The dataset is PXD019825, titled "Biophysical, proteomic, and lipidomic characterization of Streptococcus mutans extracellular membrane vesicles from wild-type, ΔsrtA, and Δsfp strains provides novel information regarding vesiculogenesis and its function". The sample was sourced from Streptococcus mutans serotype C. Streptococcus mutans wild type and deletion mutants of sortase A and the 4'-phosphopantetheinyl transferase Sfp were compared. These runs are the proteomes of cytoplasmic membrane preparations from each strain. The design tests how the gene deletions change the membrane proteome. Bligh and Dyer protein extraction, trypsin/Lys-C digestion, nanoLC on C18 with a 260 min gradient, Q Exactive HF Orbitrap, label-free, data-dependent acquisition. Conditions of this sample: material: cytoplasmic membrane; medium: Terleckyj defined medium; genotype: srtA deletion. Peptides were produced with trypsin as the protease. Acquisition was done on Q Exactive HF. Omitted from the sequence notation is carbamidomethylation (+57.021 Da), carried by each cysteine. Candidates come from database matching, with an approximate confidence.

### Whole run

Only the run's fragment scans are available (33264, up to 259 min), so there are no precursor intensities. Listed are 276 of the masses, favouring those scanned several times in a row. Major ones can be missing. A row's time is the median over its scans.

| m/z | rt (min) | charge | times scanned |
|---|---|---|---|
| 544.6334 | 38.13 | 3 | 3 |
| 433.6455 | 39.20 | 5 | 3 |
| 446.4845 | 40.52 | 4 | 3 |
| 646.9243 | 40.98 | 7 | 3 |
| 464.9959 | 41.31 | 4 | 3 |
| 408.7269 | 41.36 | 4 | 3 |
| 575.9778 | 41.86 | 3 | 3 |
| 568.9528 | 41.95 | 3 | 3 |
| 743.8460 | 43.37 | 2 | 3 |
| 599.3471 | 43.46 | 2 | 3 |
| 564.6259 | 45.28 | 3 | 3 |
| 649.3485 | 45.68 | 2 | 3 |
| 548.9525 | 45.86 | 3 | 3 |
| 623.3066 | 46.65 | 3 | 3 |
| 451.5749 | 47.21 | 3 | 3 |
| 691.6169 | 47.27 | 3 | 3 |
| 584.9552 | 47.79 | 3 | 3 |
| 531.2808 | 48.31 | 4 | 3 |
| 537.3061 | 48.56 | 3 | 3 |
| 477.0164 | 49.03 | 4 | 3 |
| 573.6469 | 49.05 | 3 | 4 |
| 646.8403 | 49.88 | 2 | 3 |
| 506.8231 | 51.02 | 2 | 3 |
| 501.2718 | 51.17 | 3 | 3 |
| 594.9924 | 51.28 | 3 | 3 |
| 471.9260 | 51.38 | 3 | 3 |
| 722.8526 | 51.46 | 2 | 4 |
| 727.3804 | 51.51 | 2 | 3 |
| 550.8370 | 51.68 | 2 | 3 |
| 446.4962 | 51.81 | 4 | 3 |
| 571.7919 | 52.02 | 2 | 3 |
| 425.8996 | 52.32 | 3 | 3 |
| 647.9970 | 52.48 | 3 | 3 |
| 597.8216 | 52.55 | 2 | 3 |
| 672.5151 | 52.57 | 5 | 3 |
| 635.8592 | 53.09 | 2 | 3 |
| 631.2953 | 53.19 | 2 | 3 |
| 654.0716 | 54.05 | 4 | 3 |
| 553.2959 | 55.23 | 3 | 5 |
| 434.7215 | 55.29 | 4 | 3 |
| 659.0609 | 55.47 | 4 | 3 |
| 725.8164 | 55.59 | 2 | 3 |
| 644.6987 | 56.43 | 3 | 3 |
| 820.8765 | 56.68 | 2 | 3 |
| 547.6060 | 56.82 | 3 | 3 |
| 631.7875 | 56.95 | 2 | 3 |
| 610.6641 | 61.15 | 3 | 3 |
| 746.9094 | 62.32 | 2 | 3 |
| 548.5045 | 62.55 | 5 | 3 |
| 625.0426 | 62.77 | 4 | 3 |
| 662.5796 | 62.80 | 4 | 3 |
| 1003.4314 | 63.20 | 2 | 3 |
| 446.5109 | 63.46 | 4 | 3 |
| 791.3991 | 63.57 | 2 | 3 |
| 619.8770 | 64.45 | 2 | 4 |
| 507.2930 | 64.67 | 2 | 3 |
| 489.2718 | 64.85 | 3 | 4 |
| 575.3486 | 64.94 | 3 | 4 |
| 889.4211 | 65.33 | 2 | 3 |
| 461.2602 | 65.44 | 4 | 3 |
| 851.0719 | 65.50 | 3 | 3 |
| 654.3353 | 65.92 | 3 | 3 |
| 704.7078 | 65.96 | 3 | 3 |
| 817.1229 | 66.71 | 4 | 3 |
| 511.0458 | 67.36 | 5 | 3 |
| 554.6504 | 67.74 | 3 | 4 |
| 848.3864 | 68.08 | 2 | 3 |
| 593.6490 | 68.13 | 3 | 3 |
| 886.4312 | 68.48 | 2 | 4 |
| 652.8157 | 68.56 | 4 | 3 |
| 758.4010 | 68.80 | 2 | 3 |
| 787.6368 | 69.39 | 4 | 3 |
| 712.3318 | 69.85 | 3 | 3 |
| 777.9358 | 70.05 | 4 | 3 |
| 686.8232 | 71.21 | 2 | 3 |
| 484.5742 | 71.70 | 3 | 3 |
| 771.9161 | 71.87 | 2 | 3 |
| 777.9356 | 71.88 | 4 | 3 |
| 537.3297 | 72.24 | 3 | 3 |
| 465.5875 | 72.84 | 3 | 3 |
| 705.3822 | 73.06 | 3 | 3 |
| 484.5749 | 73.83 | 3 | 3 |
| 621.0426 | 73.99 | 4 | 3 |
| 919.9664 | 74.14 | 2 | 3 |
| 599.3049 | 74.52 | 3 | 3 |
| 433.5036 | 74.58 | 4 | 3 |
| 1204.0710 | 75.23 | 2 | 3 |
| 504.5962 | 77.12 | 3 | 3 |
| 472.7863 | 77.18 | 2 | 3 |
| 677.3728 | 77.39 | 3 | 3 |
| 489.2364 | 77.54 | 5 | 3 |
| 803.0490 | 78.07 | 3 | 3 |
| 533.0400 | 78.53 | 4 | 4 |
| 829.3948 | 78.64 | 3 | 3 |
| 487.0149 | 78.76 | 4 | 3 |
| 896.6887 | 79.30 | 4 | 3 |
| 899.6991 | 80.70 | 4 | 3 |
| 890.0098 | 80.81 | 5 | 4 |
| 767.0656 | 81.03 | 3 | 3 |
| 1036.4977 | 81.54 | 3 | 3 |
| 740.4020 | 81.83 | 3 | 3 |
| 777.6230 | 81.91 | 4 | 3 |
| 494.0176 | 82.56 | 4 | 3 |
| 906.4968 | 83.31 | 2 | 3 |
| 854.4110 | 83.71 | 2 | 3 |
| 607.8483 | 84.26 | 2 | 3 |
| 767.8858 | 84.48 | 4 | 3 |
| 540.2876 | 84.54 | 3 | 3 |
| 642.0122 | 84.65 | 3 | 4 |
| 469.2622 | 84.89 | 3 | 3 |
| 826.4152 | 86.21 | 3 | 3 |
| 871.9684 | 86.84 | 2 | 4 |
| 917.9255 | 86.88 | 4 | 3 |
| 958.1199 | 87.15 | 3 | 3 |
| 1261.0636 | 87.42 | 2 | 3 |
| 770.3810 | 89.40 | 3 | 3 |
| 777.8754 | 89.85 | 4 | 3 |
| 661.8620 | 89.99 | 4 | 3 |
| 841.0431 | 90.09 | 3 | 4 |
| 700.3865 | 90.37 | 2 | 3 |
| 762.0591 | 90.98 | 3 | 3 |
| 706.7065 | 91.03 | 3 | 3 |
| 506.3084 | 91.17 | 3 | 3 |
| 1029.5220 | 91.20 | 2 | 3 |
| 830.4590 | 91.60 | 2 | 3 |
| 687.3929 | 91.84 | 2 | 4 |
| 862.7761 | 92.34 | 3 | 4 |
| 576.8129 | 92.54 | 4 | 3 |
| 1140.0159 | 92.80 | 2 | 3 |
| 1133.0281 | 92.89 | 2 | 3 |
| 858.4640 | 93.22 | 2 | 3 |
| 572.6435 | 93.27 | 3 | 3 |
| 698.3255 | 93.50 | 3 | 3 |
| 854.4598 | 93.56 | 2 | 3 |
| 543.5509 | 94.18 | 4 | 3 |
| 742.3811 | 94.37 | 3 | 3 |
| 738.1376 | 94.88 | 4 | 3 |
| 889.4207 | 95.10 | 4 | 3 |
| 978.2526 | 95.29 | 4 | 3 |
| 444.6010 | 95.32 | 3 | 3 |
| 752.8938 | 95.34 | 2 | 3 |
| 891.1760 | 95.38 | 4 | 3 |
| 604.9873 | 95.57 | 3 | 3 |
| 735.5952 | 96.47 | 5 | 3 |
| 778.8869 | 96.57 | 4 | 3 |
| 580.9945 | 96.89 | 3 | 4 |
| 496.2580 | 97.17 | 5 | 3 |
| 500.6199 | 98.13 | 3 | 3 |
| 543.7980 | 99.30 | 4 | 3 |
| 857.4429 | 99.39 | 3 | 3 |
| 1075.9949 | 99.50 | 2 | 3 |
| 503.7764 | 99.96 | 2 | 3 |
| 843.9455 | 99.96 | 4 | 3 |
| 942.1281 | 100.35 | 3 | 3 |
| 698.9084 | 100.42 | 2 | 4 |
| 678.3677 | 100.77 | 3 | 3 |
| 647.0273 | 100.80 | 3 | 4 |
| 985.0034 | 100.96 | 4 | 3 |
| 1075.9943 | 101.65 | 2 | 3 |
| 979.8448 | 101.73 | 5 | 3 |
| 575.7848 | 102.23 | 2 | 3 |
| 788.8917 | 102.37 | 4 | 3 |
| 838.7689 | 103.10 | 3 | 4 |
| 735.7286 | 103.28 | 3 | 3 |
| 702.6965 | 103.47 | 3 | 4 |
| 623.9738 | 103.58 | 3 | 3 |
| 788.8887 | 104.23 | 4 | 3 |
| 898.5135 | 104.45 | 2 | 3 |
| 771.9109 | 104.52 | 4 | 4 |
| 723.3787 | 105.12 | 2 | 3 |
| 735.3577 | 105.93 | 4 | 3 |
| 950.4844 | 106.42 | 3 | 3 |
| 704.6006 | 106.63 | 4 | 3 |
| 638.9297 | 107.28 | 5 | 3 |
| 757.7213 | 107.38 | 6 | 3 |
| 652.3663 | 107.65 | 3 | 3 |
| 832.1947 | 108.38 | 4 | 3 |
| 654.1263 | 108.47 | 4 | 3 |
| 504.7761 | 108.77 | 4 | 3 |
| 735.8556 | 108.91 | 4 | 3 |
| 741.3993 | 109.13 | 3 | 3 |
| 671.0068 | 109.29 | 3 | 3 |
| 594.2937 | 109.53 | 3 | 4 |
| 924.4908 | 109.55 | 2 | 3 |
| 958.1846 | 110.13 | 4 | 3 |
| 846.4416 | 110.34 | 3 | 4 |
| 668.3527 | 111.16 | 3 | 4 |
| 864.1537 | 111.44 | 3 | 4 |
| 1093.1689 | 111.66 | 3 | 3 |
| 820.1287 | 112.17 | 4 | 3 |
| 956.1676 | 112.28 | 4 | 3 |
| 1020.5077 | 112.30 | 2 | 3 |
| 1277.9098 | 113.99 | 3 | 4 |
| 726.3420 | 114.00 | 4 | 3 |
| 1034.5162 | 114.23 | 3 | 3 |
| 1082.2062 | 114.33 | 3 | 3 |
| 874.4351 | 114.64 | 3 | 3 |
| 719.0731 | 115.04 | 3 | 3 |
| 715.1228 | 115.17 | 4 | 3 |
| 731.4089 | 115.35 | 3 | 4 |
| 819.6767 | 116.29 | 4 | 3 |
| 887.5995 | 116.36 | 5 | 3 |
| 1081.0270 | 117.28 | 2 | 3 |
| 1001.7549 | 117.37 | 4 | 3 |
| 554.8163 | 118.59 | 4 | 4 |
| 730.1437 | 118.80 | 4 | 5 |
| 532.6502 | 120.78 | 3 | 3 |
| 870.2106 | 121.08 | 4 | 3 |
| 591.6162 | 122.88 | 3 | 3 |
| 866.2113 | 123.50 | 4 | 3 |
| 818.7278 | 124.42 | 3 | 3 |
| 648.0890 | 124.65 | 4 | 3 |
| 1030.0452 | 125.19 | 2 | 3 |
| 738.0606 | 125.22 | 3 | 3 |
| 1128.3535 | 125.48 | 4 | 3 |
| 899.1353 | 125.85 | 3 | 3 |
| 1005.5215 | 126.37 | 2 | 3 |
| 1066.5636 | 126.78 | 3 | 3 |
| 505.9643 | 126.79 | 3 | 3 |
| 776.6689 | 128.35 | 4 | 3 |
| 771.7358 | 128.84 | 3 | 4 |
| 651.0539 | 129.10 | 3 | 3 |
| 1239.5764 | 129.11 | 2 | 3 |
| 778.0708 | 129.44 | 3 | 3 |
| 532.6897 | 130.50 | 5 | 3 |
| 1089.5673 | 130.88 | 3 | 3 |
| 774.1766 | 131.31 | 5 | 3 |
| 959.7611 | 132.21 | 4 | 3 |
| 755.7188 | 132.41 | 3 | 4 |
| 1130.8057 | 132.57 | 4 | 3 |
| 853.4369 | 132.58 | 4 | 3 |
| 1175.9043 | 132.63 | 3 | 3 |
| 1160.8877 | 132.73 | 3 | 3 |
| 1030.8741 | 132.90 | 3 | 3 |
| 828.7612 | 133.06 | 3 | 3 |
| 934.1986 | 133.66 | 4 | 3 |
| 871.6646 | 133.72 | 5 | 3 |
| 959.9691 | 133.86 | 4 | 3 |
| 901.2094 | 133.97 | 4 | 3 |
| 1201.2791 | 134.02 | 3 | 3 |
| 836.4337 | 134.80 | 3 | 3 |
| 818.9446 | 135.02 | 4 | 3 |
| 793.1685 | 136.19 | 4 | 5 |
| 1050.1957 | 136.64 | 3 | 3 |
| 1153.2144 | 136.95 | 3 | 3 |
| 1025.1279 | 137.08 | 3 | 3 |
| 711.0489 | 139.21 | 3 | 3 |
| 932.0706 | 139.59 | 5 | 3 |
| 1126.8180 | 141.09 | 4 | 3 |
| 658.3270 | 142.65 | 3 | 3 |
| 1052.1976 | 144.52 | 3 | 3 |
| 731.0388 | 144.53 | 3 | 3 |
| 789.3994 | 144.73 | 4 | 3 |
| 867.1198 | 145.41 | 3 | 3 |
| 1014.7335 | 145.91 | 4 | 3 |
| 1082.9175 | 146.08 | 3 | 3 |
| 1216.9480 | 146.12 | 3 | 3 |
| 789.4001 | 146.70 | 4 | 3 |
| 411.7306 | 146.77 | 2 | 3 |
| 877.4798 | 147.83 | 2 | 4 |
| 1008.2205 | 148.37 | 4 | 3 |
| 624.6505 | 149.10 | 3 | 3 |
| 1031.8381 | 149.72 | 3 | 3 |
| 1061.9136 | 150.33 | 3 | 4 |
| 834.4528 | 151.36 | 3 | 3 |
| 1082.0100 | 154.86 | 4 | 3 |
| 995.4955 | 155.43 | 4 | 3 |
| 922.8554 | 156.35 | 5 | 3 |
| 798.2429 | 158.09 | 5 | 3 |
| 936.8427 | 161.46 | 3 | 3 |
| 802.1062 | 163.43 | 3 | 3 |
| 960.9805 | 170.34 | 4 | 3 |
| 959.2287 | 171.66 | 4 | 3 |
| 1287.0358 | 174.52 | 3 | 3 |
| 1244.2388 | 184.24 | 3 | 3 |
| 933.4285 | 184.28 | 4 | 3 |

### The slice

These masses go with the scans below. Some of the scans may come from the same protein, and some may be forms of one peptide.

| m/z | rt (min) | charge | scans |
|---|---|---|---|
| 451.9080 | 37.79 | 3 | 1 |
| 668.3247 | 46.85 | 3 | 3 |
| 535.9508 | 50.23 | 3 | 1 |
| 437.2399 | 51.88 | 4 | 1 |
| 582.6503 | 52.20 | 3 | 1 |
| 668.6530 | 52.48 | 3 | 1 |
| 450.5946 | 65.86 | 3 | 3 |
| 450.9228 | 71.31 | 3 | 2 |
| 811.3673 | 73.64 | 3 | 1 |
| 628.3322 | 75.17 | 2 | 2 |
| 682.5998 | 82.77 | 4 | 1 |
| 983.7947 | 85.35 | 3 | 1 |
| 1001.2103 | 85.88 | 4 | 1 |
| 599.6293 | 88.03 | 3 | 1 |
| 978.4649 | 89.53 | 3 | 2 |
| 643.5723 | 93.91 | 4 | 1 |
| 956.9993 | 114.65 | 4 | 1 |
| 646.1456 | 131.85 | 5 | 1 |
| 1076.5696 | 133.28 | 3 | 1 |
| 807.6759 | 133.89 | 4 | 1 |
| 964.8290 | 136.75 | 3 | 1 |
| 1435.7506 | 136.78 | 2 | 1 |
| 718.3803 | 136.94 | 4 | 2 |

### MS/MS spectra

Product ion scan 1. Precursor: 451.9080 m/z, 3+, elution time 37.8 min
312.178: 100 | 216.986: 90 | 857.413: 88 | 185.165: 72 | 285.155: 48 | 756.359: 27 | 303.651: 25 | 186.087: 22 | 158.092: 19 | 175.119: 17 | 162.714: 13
Ion assignments:
* 175.119 = y1 +R
* 312.178 = y2 +H
* 756.359 = y6
* 857.413 = y7 +T
* 158.092 = y1-NH3
* 185.165 = a2
* 186.087 = internal NA
* 285.155 = internal VNA
Assignment: LVNAVTSIEDHR
Probability: 90%

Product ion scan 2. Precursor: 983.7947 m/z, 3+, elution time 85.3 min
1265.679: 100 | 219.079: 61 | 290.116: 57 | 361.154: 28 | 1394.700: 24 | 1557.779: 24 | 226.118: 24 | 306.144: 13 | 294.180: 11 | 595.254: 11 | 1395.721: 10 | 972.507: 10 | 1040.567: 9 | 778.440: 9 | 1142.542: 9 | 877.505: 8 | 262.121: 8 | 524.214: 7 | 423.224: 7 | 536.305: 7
Ion assignments:
* 294.180 = y2 +FK
* 423.224 = y3 +E
* 536.305 = y4 +I
* 778.440 = y6 +NK
* 877.505 = y7 +V
* 1040.567 = y8 +Y
* 1265.679 = y10 +PQ
* 1394.700 = y11 +E
* 1557.779 = y12 +Y
* 1142.542 = y19++
* 219.079 = b2 +M[Oxidation]A
* 290.116 = b3 +A
* 361.154 = b4 +A
* 524.214 = b5 +Y
* 595.254 = b6 +A
* 226.118 = b3-CH4SO
* 262.121 = a3
* 306.144 = internal AAY
Assignment: M[Oxidation]AAAYAAFSNGGTYYEPQYVNKIEFK
Probability: 99%

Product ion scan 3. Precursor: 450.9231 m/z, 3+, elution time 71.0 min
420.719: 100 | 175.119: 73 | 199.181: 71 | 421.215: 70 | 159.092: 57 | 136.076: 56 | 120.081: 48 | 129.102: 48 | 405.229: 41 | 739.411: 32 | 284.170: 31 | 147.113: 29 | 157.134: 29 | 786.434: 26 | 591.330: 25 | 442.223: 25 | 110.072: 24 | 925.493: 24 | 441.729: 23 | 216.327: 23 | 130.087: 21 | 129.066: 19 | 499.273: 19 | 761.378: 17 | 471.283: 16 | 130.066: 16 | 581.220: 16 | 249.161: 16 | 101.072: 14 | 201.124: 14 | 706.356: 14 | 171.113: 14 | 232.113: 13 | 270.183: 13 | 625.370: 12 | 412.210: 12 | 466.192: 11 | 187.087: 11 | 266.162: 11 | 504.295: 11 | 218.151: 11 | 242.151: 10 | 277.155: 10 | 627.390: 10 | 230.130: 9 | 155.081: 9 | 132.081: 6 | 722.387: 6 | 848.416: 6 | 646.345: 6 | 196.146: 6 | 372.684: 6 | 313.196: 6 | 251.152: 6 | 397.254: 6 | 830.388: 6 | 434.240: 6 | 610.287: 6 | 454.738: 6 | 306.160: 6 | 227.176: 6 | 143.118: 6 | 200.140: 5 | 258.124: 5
Ion assignments:
* 147.113 = y1 +K
* 284.170 = y2 +H
* 397.254 = y3 +L
* 625.370 = y5 +N[Deamidated]L
* 739.411 = y6 +N
* 925.493 = y7 +W
* 227.176 = b2 +II
* 129.102 = y1-H2O
* 130.087 = y1-NH3
* 266.162 = y2-H2O
* 722.387 = y6-NH3
* 454.738 = y7-NH3++
* 199.181 = a2
* 242.151 = internal IGA
* 110.072 = imm H
* 159.092 = imm W
Assignment: IIGAAWNN[Deamidated]LLHK
Probability: 95%

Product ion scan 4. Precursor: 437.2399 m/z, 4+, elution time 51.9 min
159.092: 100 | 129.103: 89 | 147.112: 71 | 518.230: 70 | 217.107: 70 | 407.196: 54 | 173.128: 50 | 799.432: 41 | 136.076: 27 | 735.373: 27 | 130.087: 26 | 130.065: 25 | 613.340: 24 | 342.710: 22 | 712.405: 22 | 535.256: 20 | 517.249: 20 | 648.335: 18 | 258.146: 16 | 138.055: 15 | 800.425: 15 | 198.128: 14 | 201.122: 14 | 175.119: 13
Ion assignments:
* 147.112 = y1 +K
* 407.196 = y3 +ME
* 535.256 = y4 +Q
* 648.335 = y5 +L
* 735.373 = y6 +S
* 613.340 = b5
* 712.405 = b6 +V
* 800.425 = b13++
* 129.103 = y1-H2O
* 130.087 = y1-NH3
* 258.146 = y2-H2O
* 517.249 = y4-H2O
* 518.230 = y4-NH3
* 173.128 = internal LS-CO
* 201.122 = internal LS
* 159.092 = imm W
Assignment: RKAQEVWLSLQMEK
Probability: 99%

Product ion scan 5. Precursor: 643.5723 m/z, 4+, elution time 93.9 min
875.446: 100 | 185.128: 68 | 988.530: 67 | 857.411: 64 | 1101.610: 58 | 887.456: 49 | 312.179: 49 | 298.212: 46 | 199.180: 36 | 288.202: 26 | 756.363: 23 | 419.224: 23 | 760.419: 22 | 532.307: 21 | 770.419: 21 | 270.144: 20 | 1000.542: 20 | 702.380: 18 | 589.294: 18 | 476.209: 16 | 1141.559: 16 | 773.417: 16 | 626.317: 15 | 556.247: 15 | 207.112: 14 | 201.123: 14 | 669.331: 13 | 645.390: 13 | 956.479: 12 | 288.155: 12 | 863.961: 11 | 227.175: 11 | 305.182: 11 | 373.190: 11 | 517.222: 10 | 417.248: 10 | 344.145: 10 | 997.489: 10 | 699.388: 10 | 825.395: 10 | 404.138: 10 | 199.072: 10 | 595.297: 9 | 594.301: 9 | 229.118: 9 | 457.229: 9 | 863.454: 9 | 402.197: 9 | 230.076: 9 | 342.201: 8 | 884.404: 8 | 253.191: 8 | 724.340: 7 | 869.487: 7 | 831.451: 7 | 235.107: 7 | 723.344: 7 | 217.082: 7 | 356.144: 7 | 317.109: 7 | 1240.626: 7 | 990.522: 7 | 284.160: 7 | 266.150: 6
Compared with scan 1, this peptide measures about 1217.56 Da heavier. The peaks in common include scan 1's y2, y6 and y7.
Ion assignments:
* 312.179 = y2 +HR
* 556.247 = y4 +ED
* 669.331 = y5 +I
* 756.363 = y6 +S
* 857.411 = y7 +T
* 956.479 = y8 +V
* 1141.559 = y10 +NA
* 1240.626 = y11 +V
* 863.454 = y15++
* 217.082 = b2 +ES
* 831.451 = y15-CH4SO++
* 199.072 = b2-H2O
* 863.961 = y15++ 13C
Assignment: ESISSDNIPM[Oxidation]KLVNAVTSIEDHR
Probability: 90%
Apparently also in the isolation window: AILIDDILNTGK (2+), giving b2 185.128, b3 298.212, y3 305.182, y4 419.224, y5 532.307, y6 645.390, y7 760.419, y8 875.446, y9 988.530, y10 1101.610

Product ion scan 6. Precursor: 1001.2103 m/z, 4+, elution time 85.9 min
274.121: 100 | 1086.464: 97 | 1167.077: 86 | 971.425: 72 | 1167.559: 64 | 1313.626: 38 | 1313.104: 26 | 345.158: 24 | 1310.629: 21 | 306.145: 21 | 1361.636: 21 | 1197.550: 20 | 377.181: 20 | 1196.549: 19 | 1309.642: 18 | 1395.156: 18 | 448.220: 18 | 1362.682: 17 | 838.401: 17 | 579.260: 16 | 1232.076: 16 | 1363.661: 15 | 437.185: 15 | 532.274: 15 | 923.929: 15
Ion assignments:
* 971.425 = y9
* 1086.464 = y10 +D
* 1361.636 = y12 +FK
* 923.929 = y16++
* 1167.559 = y20++
* 1232.076 = y21++ +E
* 1313.626 = y22++ +Y
* 1395.156 = y23++ +Y
* 274.121 = b3 +MAA
* 345.158 = b4 +A
* 579.260 = b6 +YA
* 1196.549 = y11-H2O
* 1197.550 = y11-NH3
* 306.145 = internal AAY
* 377.181 = internal AAAY
* 448.220 = internal FKDG
Assignment: MAAAYAAFSNGGTYYEPQYVN[Deamidated]KIEFKDGTSETYDAK
Probability: 65%
Close rivals: MAAAYAAFSNGGTYYEPQ[Deamidated]YVNKIEFKDGTSETYDAK 10%
The doubt is over which residue is modified.

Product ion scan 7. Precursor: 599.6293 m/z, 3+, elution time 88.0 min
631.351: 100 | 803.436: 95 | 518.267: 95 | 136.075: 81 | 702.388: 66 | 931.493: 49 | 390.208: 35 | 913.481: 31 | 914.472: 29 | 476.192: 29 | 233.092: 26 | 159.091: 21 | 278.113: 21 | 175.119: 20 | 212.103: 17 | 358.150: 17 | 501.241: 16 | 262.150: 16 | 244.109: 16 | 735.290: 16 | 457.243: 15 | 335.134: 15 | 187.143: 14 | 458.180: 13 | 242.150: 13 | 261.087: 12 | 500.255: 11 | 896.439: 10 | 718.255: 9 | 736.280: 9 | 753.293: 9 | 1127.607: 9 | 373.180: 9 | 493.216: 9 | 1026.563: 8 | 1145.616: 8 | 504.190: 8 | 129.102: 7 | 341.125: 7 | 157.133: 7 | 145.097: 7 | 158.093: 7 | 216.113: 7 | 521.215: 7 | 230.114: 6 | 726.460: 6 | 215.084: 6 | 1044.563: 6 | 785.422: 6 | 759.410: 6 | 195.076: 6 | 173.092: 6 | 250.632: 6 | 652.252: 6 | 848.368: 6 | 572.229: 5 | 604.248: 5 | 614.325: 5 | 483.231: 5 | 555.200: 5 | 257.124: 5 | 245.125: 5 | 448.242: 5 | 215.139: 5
Ion assignments:
* 175.119 = y1 +R
* 262.150 = y2 +S
* 390.208 = y3 +Q
* 518.267 = y4 +Q
* 631.351 = y5 +I
* 702.388 = y6 +A
* 803.436 = y7 +T
* 931.493 = y8 +Q
* 1145.616 = y10 +TI
* 278.113 = b2 +YN
* 335.134 = b3 +G
* 521.215 = b4 +W
* 652.252 = b5 +M
* 753.293 = b6 +T
* 158.093 = y1-NH3
* 245.125 = y2-NH3
* 373.180 = y3-NH3
* 500.255 = y4-H2O
* 501.241 = y4-NH3
* 250.632 = y4-H2O++
* 614.325 = y5-NH3
* 785.422 = y7-H2O
* 913.481 = y8-H2O
* 914.472 = y8-NH3
* 457.243 = y8-H2O++
* 1026.563 = y9-H2O
* 1127.607 = y10-H2O
* 261.087 = b2-NH3
* 504.190 = b4-NH3
* 735.290 = b6-H2O
* 736.280 = b6-NH3
* 848.368 = b7-H2O
* 493.216 = a4
* 145.097 = internal TA-CO
* 173.092 = internal TA
* 187.143 = internal TI-CO
* 212.103 = internal QT-H2O
* 215.139 = internal TI
* 216.113 = internal GW-CO
* 230.114 = internal QT
* 242.150 = internal IQ
* 244.109 = internal GW
* 257.124 = internal QQ
* 358.150 = internal NGW
* 476.192 = internal GWMT
* 136.075 = imm Y
* 159.091 = imm W
Assignment: YNGWMTIQTAIQQSR
Probability: 99%

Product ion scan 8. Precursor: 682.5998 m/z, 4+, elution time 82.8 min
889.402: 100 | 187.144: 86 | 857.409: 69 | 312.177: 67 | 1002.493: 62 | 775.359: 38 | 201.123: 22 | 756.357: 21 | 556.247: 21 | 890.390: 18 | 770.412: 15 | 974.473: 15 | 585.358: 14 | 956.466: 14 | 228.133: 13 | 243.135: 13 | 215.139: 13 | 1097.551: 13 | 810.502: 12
Against scan 5, the neutral mass is about 156.11 Da heavier. The peaks in common include scan 5's y2, y4, y6, y7 and y8.
Ion assignments:
* 312.177 = y2 +HR
* 556.247 = y4 +ED
* 756.357 = y6 +SI
* 857.409 = y7 +T
* 956.466 = y8 +V
* 775.359 = b7
* 889.402 = b8 +N
* 1002.493 = b9 +I
* 201.123 = internal SI
* 215.139 = internal IE-CO
* 228.133 = internal NI
* 243.135 = internal IE
Assignment: RESISSDNIPM[Oxidation]KLVNAVTSIEDHR
Probability: 90%

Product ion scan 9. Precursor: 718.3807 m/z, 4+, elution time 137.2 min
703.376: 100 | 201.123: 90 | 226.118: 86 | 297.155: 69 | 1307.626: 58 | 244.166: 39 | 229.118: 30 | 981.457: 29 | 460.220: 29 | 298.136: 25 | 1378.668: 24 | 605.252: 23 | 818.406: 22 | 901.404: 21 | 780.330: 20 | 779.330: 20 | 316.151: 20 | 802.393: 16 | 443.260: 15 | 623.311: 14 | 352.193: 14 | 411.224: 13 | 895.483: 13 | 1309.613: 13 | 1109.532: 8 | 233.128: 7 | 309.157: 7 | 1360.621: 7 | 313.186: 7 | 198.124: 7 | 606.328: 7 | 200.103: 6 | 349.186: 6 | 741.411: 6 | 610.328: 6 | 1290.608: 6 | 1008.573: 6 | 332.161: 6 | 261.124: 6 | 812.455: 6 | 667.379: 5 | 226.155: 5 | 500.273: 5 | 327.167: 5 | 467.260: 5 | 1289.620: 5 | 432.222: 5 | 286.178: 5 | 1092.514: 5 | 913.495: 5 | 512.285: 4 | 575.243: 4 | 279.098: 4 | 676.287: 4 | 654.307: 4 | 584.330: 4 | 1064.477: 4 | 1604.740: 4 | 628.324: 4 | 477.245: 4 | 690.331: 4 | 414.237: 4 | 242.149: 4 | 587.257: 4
Ion assignments:
* 244.166 = y2 +PK
* 443.260 = y4 +AQ
* 606.328 = y5 +Y
* 703.376 = y6 +P
* 352.193 = y6++
* 818.406 = y7 +D
* 981.457 = y8 +Y
* 1109.532 = y9 +Q
* 1307.626 = y11 +PT
* 654.307 = y11++
* 1378.668 = y12 +A
* 802.393 = y14++ +PQ
* 229.118 = b2 +DL
* 316.151 = b3 +S
* 500.273 = b5 +IA
* 628.324 = b6 +Q
* 741.411 = b7 +L
* 812.455 = b8 +A
* 913.495 = b9 +T
* 226.155 = y2-H2O
* 1092.514 = y9-NH3
* 1289.620 = y11-H2O
* 1290.608 = y11-NH3
* 298.136 = b3-H2O
* 411.224 = b4-H2O
* 610.328 = b6-H2O
* 895.483 = b9-H2O
* 1008.573 = b10-H2O
* 201.123 = a2
* 198.124 = internal PQ-CO
* 200.103 = internal AQ
* 226.118 = internal PQ
* 233.128 = internal PY-CO
* 242.149 = internal QL
* 261.124 = internal PY
* 279.098 = internal YD
* 286.178 = internal LAT
* 297.155 = internal PQA
* 309.157 = internal PTQ-H2O
* 313.186 = internal IAQ
* 327.167 = internal PTQ
* 332.161 = internal PYA
* 414.237 = internal QLAT
* 460.220 = internal PYAQ
* 623.311 = internal PQAPTQ
Assignment: DLSIAQLATLAGIPQAPTQYDPYAQPK
Probability: 99%

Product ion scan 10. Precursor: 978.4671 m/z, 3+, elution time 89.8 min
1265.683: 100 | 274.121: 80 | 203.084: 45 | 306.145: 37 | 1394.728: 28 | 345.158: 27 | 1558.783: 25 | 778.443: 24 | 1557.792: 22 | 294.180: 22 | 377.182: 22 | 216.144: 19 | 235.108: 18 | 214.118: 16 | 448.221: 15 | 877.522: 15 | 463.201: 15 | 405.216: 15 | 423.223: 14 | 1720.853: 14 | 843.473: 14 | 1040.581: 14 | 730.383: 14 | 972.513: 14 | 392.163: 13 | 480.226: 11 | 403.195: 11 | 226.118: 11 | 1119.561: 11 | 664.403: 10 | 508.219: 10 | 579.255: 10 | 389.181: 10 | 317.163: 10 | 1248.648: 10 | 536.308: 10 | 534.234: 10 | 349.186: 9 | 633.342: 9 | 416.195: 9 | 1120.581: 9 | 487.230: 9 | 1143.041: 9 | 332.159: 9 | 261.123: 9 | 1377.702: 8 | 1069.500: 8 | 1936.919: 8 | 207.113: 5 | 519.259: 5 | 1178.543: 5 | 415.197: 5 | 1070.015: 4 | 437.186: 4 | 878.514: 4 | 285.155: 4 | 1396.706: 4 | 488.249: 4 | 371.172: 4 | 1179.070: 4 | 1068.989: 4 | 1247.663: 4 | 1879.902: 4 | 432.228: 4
Compared with scan 2, the neutral mass is about 15.98 Da lighter. Shared peaks include that scan's y3, y4, y6, y7, y8, y10, y11 and y12. Shifted by that mass: scan 2's b5 to 508.219.
Ion assignments:
* 294.180 = y2 +FK
* 423.223 = y3 +E
* 536.308 = y4 +I
* 664.403 = y5 +K
* 778.443 = y6 +N
* 877.522 = y7 +V
* 1040.581 = y8 +Y
* 1265.683 = y10 +PQ
* 633.342 = y10++
* 1394.728 = y11 +E
* 1557.792 = y12 +Y
* 1720.853 = y13 +Y
* 203.084 = b2 +MA
* 274.121 = b3 +A
* 345.158 = b4 +A
* 508.219 = b5 +Y
* 579.255 = b6 +A
* 405.216 = y3-H2O
* 1247.663 = y10-H2O
* 1248.648 = y10-NH3
* 1377.702 = y11-NH3
* 317.163 = a4
* 480.226 = a5
* 207.113 = internal AY-CO
* 214.118 = internal VN
* 226.118 = internal PQ
* 235.108 = internal AY
* 306.145 = internal AAY
* 377.182 = internal YVN
* 389.181 = internal PQY
* 488.249 = internal PQYV
* 730.383 = internal PQYVNK
* 1558.783 = y12 13C
Assignment: MAAAYAAFSNGGTYYEPQYVNKIEFK
Probability: 99%

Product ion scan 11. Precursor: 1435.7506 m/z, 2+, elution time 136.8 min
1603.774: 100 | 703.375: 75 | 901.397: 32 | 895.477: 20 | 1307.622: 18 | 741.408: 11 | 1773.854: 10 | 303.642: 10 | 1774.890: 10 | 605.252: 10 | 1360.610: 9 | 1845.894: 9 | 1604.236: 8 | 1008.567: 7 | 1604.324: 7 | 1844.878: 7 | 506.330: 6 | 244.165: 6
Same neutral mass as scan 9, in a different charge state and at about the same time. The peaks in common include that scan's b7, y2, y6 and y11.
Ion assignments:
* 244.165 = y2 +PK
* 703.375 = y6
* 1307.622 = y11
* 1603.774 = y14 +PQA
* 1773.854 = y16 +GI
* 741.408 = b7
* 895.477 = b9-H2O
* 1008.567 = b10-H2O
* 605.252 = internal PTQYD
Assignment: DLSIAQLATLAGIPQAPTQYDPYAQPK
Probability: 60%

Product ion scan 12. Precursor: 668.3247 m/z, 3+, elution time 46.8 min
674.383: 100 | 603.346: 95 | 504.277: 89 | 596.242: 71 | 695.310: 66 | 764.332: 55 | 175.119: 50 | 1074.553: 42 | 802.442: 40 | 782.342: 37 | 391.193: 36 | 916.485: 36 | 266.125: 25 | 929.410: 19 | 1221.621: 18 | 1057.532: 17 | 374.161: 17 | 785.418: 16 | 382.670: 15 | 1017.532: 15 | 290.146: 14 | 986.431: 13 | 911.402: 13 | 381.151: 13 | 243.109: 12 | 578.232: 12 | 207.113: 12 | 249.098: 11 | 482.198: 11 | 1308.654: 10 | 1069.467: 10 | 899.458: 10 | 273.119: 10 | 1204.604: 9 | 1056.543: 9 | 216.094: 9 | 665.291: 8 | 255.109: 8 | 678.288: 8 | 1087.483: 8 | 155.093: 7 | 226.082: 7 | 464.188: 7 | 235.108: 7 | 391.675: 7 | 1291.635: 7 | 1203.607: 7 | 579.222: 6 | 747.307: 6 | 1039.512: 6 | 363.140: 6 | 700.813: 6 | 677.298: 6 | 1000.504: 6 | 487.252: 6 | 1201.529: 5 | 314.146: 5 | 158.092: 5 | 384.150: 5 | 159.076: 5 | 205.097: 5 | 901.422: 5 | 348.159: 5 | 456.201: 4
Ion assignments:
* 175.119 = y1 +R
* 290.146 = y2 +D
* 391.193 = y3 +T
* 504.277 = y4 +L
* 603.346 = y5 +V
* 674.383 = y6 +A
* 802.442 = y7 +Q
* 916.485 = y8 +N
* 1017.532 = y9 +T
* 1074.553 = y10 +G
* 1221.621 = y11 +F
* 1308.654 = y12 +S
* 266.125 = b2 +HQ
* 381.151 = b3 +D
* 482.198 = b4 +T
* 596.242 = b5 +N
* 695.310 = b6 +V
* 348.159 = b6++
* 782.342 = b7 +S
* 391.675 = b7++
* 929.410 = b8 +F
* 986.431 = b9 +G
* 1087.483 = b10 +T
* 1201.529 = b11 +N
* 665.291 = b12++ +Q
* 700.813 = b13++ +A
* 158.092 = y1-NH3
* 273.119 = y2-NH3
* 487.252 = y4-NH3
* 785.418 = y7-NH3
* 899.458 = y8-NH3
* 1000.504 = y9-NH3
* 1056.543 = y10-H2O
* 1057.532 = y10-NH3
* 1203.607 = y11-H2O
* 1204.604 = y11-NH3
* 1291.635 = y12-NH3
* 249.098 = b2-NH3
* 363.140 = b3-H2O
* 464.188 = b4-H2O
* 578.232 = b5-H2O
* 677.298 = b6-H2O
* 678.288 = b6-NH3
* 764.332 = b7-H2O
* 382.670 = b7-H2O++
* 911.402 = b8-H2O
* 456.201 = b8-H2O++
* 1069.467 = b10-H2O
* 901.422 = a8
* 159.076 = internal GT
* 205.097 = internal FG
* 207.113 = internal SF-CO
* 235.108 = internal SF
* 243.109 = internal NQ
* 314.146 = internal NQA
Assignment: HQDTNVSFGTNQAVLTDR
Probability: 99%

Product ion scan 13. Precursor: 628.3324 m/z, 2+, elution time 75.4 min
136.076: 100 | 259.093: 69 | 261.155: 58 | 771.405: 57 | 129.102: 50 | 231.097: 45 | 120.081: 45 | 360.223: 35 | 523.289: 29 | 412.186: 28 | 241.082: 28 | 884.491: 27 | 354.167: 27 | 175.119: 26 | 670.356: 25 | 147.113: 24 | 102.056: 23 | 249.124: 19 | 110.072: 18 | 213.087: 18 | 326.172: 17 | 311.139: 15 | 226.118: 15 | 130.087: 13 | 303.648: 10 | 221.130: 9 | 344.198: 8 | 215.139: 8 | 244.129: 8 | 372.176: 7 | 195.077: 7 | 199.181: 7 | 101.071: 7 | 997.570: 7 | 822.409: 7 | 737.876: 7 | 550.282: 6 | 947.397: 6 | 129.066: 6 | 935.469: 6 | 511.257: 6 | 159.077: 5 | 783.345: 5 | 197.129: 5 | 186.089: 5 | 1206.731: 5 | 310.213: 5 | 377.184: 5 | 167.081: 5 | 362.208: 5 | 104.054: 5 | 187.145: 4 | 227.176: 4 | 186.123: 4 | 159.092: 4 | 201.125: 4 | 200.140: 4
Ion assignments:
* 147.113 = y1 +K
* 261.155 = y2 +N
* 360.223 = y3 +V
* 523.289 = y4 +Y
* 670.356 = y5 +F
* 771.405 = y6 +T
* 884.491 = y7 +L
* 997.570 = y8 +I
* 259.093 = b2 +EE
* 372.176 = b3 +I
* 129.102 = y1-H2O
* 130.087 = y1-NH3
* 244.129 = y2-NH3
* 241.082 = b2-H2O
* 354.167 = b3-H2O
* 102.056 = a1
* 231.097 = a2
* 187.145 = internal LT-CO
* 197.129 = internal LT-H2O
* 199.181 = internal IL-CO
* 215.139 = internal LT
* 221.130 = internal TF-CO
* 227.176 = internal IL
* 249.124 = internal TF
* 311.139 = internal FY
* 344.198 = internal LTF-H2O
* 362.208 = internal LTF
* 377.184 = internal YVN
* 412.186 = internal TFY
* 511.257 = internal TFYV
* 120.081 = imm F
* 136.076 = imm Y
Assignment: EEILTFYVNK
Probability: 99%

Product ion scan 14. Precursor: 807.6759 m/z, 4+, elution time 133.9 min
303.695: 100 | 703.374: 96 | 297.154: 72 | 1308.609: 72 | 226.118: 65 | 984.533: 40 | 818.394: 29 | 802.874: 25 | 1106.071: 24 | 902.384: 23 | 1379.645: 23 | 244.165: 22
Ion assignments:
* 244.165 = y2 +PK
* 703.374 = y6
* 1308.609 = y11
* 1379.645 = y12 +A
* 802.874 = y14++ +PQ
* 984.533 = b9
* 226.118 = internal PQ
* 297.154 = internal PQA
Assignment: DLKDLSIAQLATLAGIPQAPTQ[Deamidated]YDPYAQPK
Probability: 55%

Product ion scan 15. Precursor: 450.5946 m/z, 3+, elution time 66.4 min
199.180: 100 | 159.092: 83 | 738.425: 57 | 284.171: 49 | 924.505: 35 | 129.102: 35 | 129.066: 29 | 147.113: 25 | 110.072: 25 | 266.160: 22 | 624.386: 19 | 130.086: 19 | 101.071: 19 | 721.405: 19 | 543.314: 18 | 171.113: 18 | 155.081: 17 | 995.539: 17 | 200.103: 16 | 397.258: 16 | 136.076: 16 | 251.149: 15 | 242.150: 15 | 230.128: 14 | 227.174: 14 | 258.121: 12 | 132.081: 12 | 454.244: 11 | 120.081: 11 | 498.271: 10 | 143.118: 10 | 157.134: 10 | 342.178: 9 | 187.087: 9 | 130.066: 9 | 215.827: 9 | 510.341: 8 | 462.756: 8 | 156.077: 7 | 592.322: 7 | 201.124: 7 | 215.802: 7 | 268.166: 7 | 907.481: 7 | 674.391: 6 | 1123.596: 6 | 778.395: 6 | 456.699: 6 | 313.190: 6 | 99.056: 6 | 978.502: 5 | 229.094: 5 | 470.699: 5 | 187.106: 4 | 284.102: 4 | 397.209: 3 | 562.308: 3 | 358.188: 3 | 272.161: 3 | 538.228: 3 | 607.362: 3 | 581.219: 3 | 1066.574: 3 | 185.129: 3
Against scan 3, the neutral mass is about 0.99 Da lighter. The peaks in common include that scan's b2, y1, y2 and y3. Shifted by that mass: scan 3's y5 to 624.386, y6 to 738.425, y7 to 924.505.
Ion assignments:
* 147.113 = y1 +K
* 284.171 = y2 +H
* 397.258 = y3 +L
* 510.341 = y4 +L
* 624.386 = y5 +N
* 738.425 = y6 +N
* 924.505 = y7 +W
* 462.756 = y7++
* 995.539 = y8 +A
* 498.271 = y8++
* 1066.574 = y9 +A
* 1123.596 = y10 +G
* 562.308 = y10++
* 227.174 = b2 +II
* 129.102 = y1-H2O
* 130.086 = y1-NH3
* 266.160 = y2-H2O
* 607.362 = y5-NH3
* 721.405 = y6-NH3
* 907.481 = y7-NH3
* 454.244 = y7-NH3++
* 978.502 = y8-NH3
* 199.180 = a2
* 101.071 = internal GA-CO
* 129.066 = internal GA
* 143.118 = internal IG-CO
* 171.113 = internal IG
* 200.103 = internal GAA
* 229.094 = internal NN
* 230.128 = internal AW-CO
* 242.150 = internal IGA
* 251.149 = internal LH
* 258.121 = internal AW
* 342.178 = internal NNL
* 110.072 = imm H
* 159.092 = imm W
Assignment: IIGAAWNNLLHK
Probability: 99%

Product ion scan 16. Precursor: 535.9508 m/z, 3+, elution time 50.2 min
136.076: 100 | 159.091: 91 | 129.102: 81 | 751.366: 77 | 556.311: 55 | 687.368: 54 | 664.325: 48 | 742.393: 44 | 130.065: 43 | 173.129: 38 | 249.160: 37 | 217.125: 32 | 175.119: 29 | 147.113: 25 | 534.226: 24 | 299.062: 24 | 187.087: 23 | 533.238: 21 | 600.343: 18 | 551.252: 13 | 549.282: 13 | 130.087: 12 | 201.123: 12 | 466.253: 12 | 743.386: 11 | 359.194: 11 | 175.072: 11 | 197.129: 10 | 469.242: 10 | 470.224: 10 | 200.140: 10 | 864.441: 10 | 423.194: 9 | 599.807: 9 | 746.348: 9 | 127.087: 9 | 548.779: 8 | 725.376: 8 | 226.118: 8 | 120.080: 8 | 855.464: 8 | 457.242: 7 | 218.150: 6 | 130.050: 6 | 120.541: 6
Ion assignments:
* 147.113 = y1 +K
* 423.194 = y3 +M[Oxidation]E
* 551.252 = y4 +Q
* 664.325 = y5 +L
* 751.366 = y6 +S
* 864.441 = y7 +L
* 200.140 = b2 +KA
* 457.242 = b4 +QE
* 556.311 = b5 +V
* 742.393 = b6 +W
* 855.464 = b7 +L
* 129.102 = y1-H2O
* 130.087 = y1-NH3
* 359.194 = y3-CH4SO
* 533.238 = y4-H2O
* 534.226 = y4-NH3
* 687.368 = y6-CH4SO
* 173.129 = internal LS-CO
* 201.123 = internal LS
* 159.091 = imm W
Assignment: KAQEVWLSLQM[Oxidation]EK
Probability: 99%

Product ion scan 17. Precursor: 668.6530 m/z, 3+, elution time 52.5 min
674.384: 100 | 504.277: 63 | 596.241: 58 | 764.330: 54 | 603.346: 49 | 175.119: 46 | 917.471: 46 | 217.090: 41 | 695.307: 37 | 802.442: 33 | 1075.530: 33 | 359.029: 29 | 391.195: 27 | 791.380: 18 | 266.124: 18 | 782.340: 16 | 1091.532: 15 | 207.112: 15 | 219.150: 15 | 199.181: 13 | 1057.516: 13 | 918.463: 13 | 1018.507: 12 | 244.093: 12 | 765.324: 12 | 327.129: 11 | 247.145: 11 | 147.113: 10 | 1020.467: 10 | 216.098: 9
Relative to scan 12, the neutral mass is about 0.98 Da heavier. Shared peaks include scan 12's b6, b7, y1, y3, y4, y5, y6 and y7. Moved by the same mass: that scan's y8 to 917.471, y9 to 1018.507, y10 to 1075.530.
Ion assignments:
* 175.119 = y1 +R
* 391.195 = y3 +TD
* 504.277 = y4 +L
* 603.346 = y5 +V
* 674.384 = y6 +A
* 802.442 = y7 +Q
* 917.471 = y8 +N[Deamidated]
* 1018.507 = y9 +T
* 1075.530 = y10 +G
* 266.124 = b2 +HQ
* 596.241 = b5 +DTN
* 695.307 = b6 +V
* 782.340 = b7 +S
* 1057.516 = y10-H2O
* 764.330 = b7-H2O
* 765.324 = b7-NH3
* 216.098 = internal TN
* 244.093 = internal QD
Assignment: HQDTNVSFGTN[Deamidated]QAVLTDR
Probability: 98%

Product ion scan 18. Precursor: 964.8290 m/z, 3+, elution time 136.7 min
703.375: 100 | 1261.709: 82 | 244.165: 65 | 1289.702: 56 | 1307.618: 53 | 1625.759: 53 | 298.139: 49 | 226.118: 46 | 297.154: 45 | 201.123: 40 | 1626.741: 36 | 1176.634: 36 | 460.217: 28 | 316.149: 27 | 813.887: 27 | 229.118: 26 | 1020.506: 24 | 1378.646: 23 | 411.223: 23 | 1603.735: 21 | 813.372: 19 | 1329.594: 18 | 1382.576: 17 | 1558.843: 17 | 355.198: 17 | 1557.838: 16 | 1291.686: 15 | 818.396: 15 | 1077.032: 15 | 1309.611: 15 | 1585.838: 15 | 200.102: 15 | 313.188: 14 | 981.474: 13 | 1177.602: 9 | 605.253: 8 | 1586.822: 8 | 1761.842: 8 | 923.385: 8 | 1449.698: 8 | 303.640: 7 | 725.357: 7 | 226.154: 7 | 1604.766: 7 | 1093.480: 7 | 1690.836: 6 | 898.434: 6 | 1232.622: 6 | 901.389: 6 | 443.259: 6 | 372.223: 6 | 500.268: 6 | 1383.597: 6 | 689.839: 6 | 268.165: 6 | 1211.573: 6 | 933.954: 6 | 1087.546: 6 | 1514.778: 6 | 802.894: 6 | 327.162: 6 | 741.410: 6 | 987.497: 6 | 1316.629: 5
Ion assignments: none
Assignment: no reliable match

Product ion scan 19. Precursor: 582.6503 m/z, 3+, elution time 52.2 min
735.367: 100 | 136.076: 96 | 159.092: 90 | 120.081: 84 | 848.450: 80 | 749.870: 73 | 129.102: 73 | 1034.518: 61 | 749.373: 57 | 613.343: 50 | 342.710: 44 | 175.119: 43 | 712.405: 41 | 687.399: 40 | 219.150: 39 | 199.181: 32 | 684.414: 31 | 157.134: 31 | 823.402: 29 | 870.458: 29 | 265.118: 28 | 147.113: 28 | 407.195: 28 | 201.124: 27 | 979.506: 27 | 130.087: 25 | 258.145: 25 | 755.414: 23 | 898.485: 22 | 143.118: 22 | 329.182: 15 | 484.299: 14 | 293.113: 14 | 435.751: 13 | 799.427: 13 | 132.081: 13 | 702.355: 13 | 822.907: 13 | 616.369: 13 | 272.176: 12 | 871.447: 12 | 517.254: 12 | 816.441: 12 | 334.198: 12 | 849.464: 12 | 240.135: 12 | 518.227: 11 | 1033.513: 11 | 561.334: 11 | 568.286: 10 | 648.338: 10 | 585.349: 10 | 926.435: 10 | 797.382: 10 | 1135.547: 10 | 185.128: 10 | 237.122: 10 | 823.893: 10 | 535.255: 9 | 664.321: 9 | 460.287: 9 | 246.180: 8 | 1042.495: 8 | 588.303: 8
The same neutral mass as scan 4, at another charge and at about the same time. Shared peaks include scan 4's b5, b6, y1, y3, y4, y5 and y6.
Ion assignments:
* 147.113 = y1 +K
* 407.195 = y3 +ME
* 535.255 = y4 +Q
* 648.338 = y5 +L
* 735.367 = y6 +S
* 848.450 = y7 +L
* 1034.518 = y8 +W
* 484.299 = b4
* 613.343 = b5 +E
* 712.405 = b6 +V
* 898.485 = b7 +W
* 129.102 = y1-H2O
* 130.087 = y1-NH3
* 258.145 = y2-H2O
* 518.227 = y4-NH3
* 585.349 = a5
* 684.414 = a6
* 329.182 = internal SLQ
* 159.092 = imm W
Assignment: RKAQEVWLSLQMEK
Probability: 99%

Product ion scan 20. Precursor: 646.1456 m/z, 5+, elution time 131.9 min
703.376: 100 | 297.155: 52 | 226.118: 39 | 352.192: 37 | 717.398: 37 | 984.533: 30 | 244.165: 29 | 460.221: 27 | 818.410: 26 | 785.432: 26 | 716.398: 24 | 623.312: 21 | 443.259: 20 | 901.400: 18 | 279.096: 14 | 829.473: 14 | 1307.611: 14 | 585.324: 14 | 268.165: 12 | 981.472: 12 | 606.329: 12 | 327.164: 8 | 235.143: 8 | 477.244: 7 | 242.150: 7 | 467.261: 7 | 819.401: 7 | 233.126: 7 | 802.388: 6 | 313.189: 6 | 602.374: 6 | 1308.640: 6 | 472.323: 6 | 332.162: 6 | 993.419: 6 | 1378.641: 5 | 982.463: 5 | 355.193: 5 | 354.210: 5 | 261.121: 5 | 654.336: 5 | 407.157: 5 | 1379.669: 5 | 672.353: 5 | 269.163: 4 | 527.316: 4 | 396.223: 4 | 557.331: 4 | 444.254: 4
Relative to scan 9, this peptide measures about 356.20 Da heavier. The peaks in common include that scan's y4, y5, y6, y6++, y7, y8, y11 and y14++. Shifted by that mass: scan 9's b2 to 585.324 (b5 here), b3 to 672.353 (b6 here), b6 to 984.533 (b9 here).
Ion assignments:
* 244.165 = y2 +PK
* 443.259 = y4 +AQ
* 606.329 = y5 +Y
* 703.376 = y6 +P
* 352.192 = y6++
* 818.410 = y7 +D
* 981.472 = y8 +Y
* 1307.611 = y11 +PTQ
* 802.388 = y14++ +PQA
* 585.324 = b5
* 672.353 = b6 +S
* 785.432 = b7 +I
* 984.533 = b9 +AQ
* 354.210 = y3-H2O
* 355.193 = y3-NH3
* 654.336 = b6-H2O
* 557.331 = a5
* 226.118 = internal PQ
* 233.126 = internal PY-CO
* 242.150 = internal QL
* 261.121 = internal PY
* 268.165 = internal GIP
* 279.096 = internal YD
* 297.155 = internal PQA
* 327.164 = internal PTQ
* 332.162 = internal PYA
* 396.223 = internal GIPQ
* 407.157 = internal QYD
* 460.221 = internal PYAQ
* 623.312 = internal PQAPTQ
Assignment: DLKDLSIAQLATLAGIPQAPTQYDPYAQPK
Probability: 90%

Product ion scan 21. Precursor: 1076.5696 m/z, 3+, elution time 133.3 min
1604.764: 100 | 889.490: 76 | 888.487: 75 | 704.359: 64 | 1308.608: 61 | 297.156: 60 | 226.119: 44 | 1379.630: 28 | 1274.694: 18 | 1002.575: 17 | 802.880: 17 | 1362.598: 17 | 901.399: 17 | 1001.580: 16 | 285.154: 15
Compared with scan 20, the neutral mass is about 1.00 Da heavier. Moved by the same mass, divided by the ion's charge: that scan's y6 to 704.359, y11 to 1308.608, y14++ to 802.880.
Ion assignments:
* 704.359 = y6
* 1308.608 = y11
* 1604.764 = y14 +PQA
* 802.880 = y14++
* 226.119 = internal PQ
* 297.156 = internal PQA
Assignment: DLKDLSIAQLATLAGIPQAPTQYDPYAQ[Deamidated]PK
Probability: 55%

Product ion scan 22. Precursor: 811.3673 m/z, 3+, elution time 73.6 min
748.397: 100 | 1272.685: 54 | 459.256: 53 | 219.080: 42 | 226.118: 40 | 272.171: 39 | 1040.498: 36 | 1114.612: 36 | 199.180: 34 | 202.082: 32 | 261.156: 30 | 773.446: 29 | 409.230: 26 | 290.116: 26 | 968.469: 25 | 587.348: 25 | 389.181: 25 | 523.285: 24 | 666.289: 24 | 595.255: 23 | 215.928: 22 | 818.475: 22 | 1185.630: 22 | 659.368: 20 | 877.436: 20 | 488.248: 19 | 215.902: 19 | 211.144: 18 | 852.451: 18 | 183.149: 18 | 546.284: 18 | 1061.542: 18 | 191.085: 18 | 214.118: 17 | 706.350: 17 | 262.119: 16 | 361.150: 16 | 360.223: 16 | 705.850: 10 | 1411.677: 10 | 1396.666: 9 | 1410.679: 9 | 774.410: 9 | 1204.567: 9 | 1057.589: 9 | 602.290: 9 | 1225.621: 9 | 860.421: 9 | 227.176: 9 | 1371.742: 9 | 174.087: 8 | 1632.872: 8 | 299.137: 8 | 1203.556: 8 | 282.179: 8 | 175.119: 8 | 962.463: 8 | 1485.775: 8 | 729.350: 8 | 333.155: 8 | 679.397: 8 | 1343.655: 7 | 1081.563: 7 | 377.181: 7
Against scan 2, the neutral mass is about 517.28 Da lighter. Shared peaks include scan 2's b2, b3, b4 and b6. Moved by the same mass: scan 2's y6 to 261.156 (y2 here), y7 to 360.223 (y3 here), y8 to 523.285 (y4 here), y10 to 748.397 (y6 here), y11 to 877.436 (y7 here).
Ion assignments:
* 261.156 = y2 +NK
* 360.223 = y3 +V
* 523.285 = y4 +Y
* 748.397 = y6 +PQ
* 877.436 = y7 +E
* 1040.498 = y8 +Y
* 1203.556 = y9 +Y
* 602.290 = y9++
* 219.080 = b2 +M[Oxidation]A
* 290.116 = b3 +A
* 361.150 = b4 +A
* 595.255 = b6 +YA
* 666.289 = b7 +A
* 860.421 = y7-NH3
* 226.118 = b3-CH4SO
* 191.085 = a2
* 262.119 = a3
* 333.155 = a4
* 214.118 = internal AAA
* 377.181 = internal YVN
* 389.181 = internal PQY
* 488.248 = internal PQYV
* 1204.567 = y9 13C
Assignment: M[Oxidation]AAAYAAFSNGGTYYEPQYVNK
Probability: 99%

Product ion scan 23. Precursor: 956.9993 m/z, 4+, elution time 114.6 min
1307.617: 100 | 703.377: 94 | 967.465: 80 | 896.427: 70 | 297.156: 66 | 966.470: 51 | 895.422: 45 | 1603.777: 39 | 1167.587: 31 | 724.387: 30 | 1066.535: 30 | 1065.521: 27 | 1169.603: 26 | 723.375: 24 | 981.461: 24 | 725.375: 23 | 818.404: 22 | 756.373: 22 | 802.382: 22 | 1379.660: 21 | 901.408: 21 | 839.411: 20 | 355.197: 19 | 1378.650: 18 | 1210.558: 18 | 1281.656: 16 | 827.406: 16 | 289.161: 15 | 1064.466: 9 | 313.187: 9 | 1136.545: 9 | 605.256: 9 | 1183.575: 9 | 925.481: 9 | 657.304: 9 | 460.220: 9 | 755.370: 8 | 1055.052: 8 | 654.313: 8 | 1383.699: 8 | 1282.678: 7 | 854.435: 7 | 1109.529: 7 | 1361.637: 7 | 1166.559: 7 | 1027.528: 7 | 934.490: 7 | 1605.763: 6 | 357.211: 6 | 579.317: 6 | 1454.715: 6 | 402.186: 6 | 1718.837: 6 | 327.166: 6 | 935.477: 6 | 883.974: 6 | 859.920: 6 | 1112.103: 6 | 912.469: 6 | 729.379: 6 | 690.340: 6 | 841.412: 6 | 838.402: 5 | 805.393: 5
Relative to scan 20, this peptide measures about 598.28 Da heavier. Shared peaks include that scan's y6, y7, y8, y11 and y14++. Moved by the same mass: scan 20's b5 to 1183.575 (b10 here), b7 to 1383.699 (b12 here).
Ion assignments:
* 703.377 = y6
* 818.404 = y7 +D
* 981.461 = y8 +Y
* 1109.529 = y9 +Q
* 1210.558 = y10 +T
* 1307.617 = y11 +P
* 654.313 = y11++
* 1378.650 = y12 +A
* 1603.777 = y14 +PQ
* 802.382 = y14++
* 1065.521 = y20++
* 827.406 = b7
* 1183.575 = b10 +KDL
* 1383.699 = b12 +SI
* 883.974 = b16++
* 934.490 = b17++ +T
* 1055.052 = b20++ +LAG
* 355.197 = y3-NH3
* 1361.637 = y12-NH3
* 1166.559 = b10-NH3
* 925.481 = b17-H2O++
* 1718.837 = b32-NH3++
* 297.156 = internal PQA
* 313.187 = internal IAQ
* 327.166 = internal PTQ
* 357.211 = internal KDL
* 460.220 = internal PYAQ
* 605.256 = internal PTQYD
* 1379.660 = y12 13C
Assignment: SYYGKDLKDLSIAQLATLAGIPQAPTQYDPYAQPK
Probability: 90%

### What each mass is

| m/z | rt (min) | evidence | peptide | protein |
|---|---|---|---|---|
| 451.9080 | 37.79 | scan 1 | LVNAVTSIEDHR | pbp1a |
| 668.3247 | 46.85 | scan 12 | HQDTNVSFGTNQAVLTDR | pbp1a |
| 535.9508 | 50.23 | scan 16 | KAQEVWLSLQM[Oxidation]EK | pbp1a |
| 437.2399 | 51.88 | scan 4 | RKAQEVWLSLQMEK | pbp1a |
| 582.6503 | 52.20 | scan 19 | RKAQEVWLSLQMEK | pbp1a |
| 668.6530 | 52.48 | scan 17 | HQDTNVSFGTN[Deamidated]QAVLTDR | pbp1a |
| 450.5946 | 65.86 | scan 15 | IIGAAWNNLLHK | pbp1a |
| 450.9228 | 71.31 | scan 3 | IIGAAWNN[Deamidated]LLHK | pbp1a |
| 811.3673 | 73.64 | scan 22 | M[Oxidation]AAAYAAFSNGGTYYEPQYVNK | pbp1a |
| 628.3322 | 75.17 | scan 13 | EEILTFYVNK | pbp1a |
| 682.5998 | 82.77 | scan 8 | RESISSDNIPM[Oxidation]KLVNAVTSIEDHR | pbp1a |
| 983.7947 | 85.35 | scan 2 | M[Oxidation]AAAYAAFSNGGTYYEPQYVNKIEFK | pbp1a |
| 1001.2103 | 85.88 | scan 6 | MAAAYAAFSNGGTYYEPQYVN[Deamidated]KIEFKDGTSETYDAK (uncertain) | pbp1a, if the peptide is right |
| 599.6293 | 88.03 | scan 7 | YNGWMTIQTAIQQSR | pbp1a |
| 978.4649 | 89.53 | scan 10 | MAAAYAAFSNGGTYYEPQYVNKIEFK | pbp1a |
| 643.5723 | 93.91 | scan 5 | ESISSDNIPM[Oxidation]KLVNAVTSIEDHR | pbp1a |
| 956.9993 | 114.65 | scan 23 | SYYGKDLKDLSIAQLATLAGIPQAPTQYDPYAQPK | pbp1a |
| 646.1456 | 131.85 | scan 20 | DLKDLSIAQLATLAGIPQAPTQYDPYAQPK | pbp1a |
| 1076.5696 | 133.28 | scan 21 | DLKDLSIAQLATLAGIPQAPTQYDPYAQ[Deamidated]PK (uncertain) | pbp1a, if the peptide is right |
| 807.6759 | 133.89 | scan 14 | DLKDLSIAQLATLAGIPQAPTQ[Deamidated]YDPYAQPK (uncertain) | pbp1a, if the peptide is right |
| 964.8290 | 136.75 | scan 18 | unknown | - |
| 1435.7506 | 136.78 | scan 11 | DLSIAQLATLAGIPQAPTQYDPYAQPK (uncertain) | pbp1a, if the peptide is right |
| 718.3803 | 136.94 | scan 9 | DLSIAQLATLAGIPQAPTQYDPYAQPK | pbp1a |

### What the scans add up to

- Scans 1, 2, 3, 4, 5, 7, 8, 9, 10, 12, 13, 15, 16, 17, 19, 20, 22 and 23: 14 peptides of Penicillin-binding protein PBP1A (pbp1a, A0AAX1K0V0). These scans cover residues 101-124, 136-147, 176-189, 194-203, 219-253, 379-396, 445-459 and 513-538 of its 743 residues. Scans 6, 11, 14 and 21 may belong here too.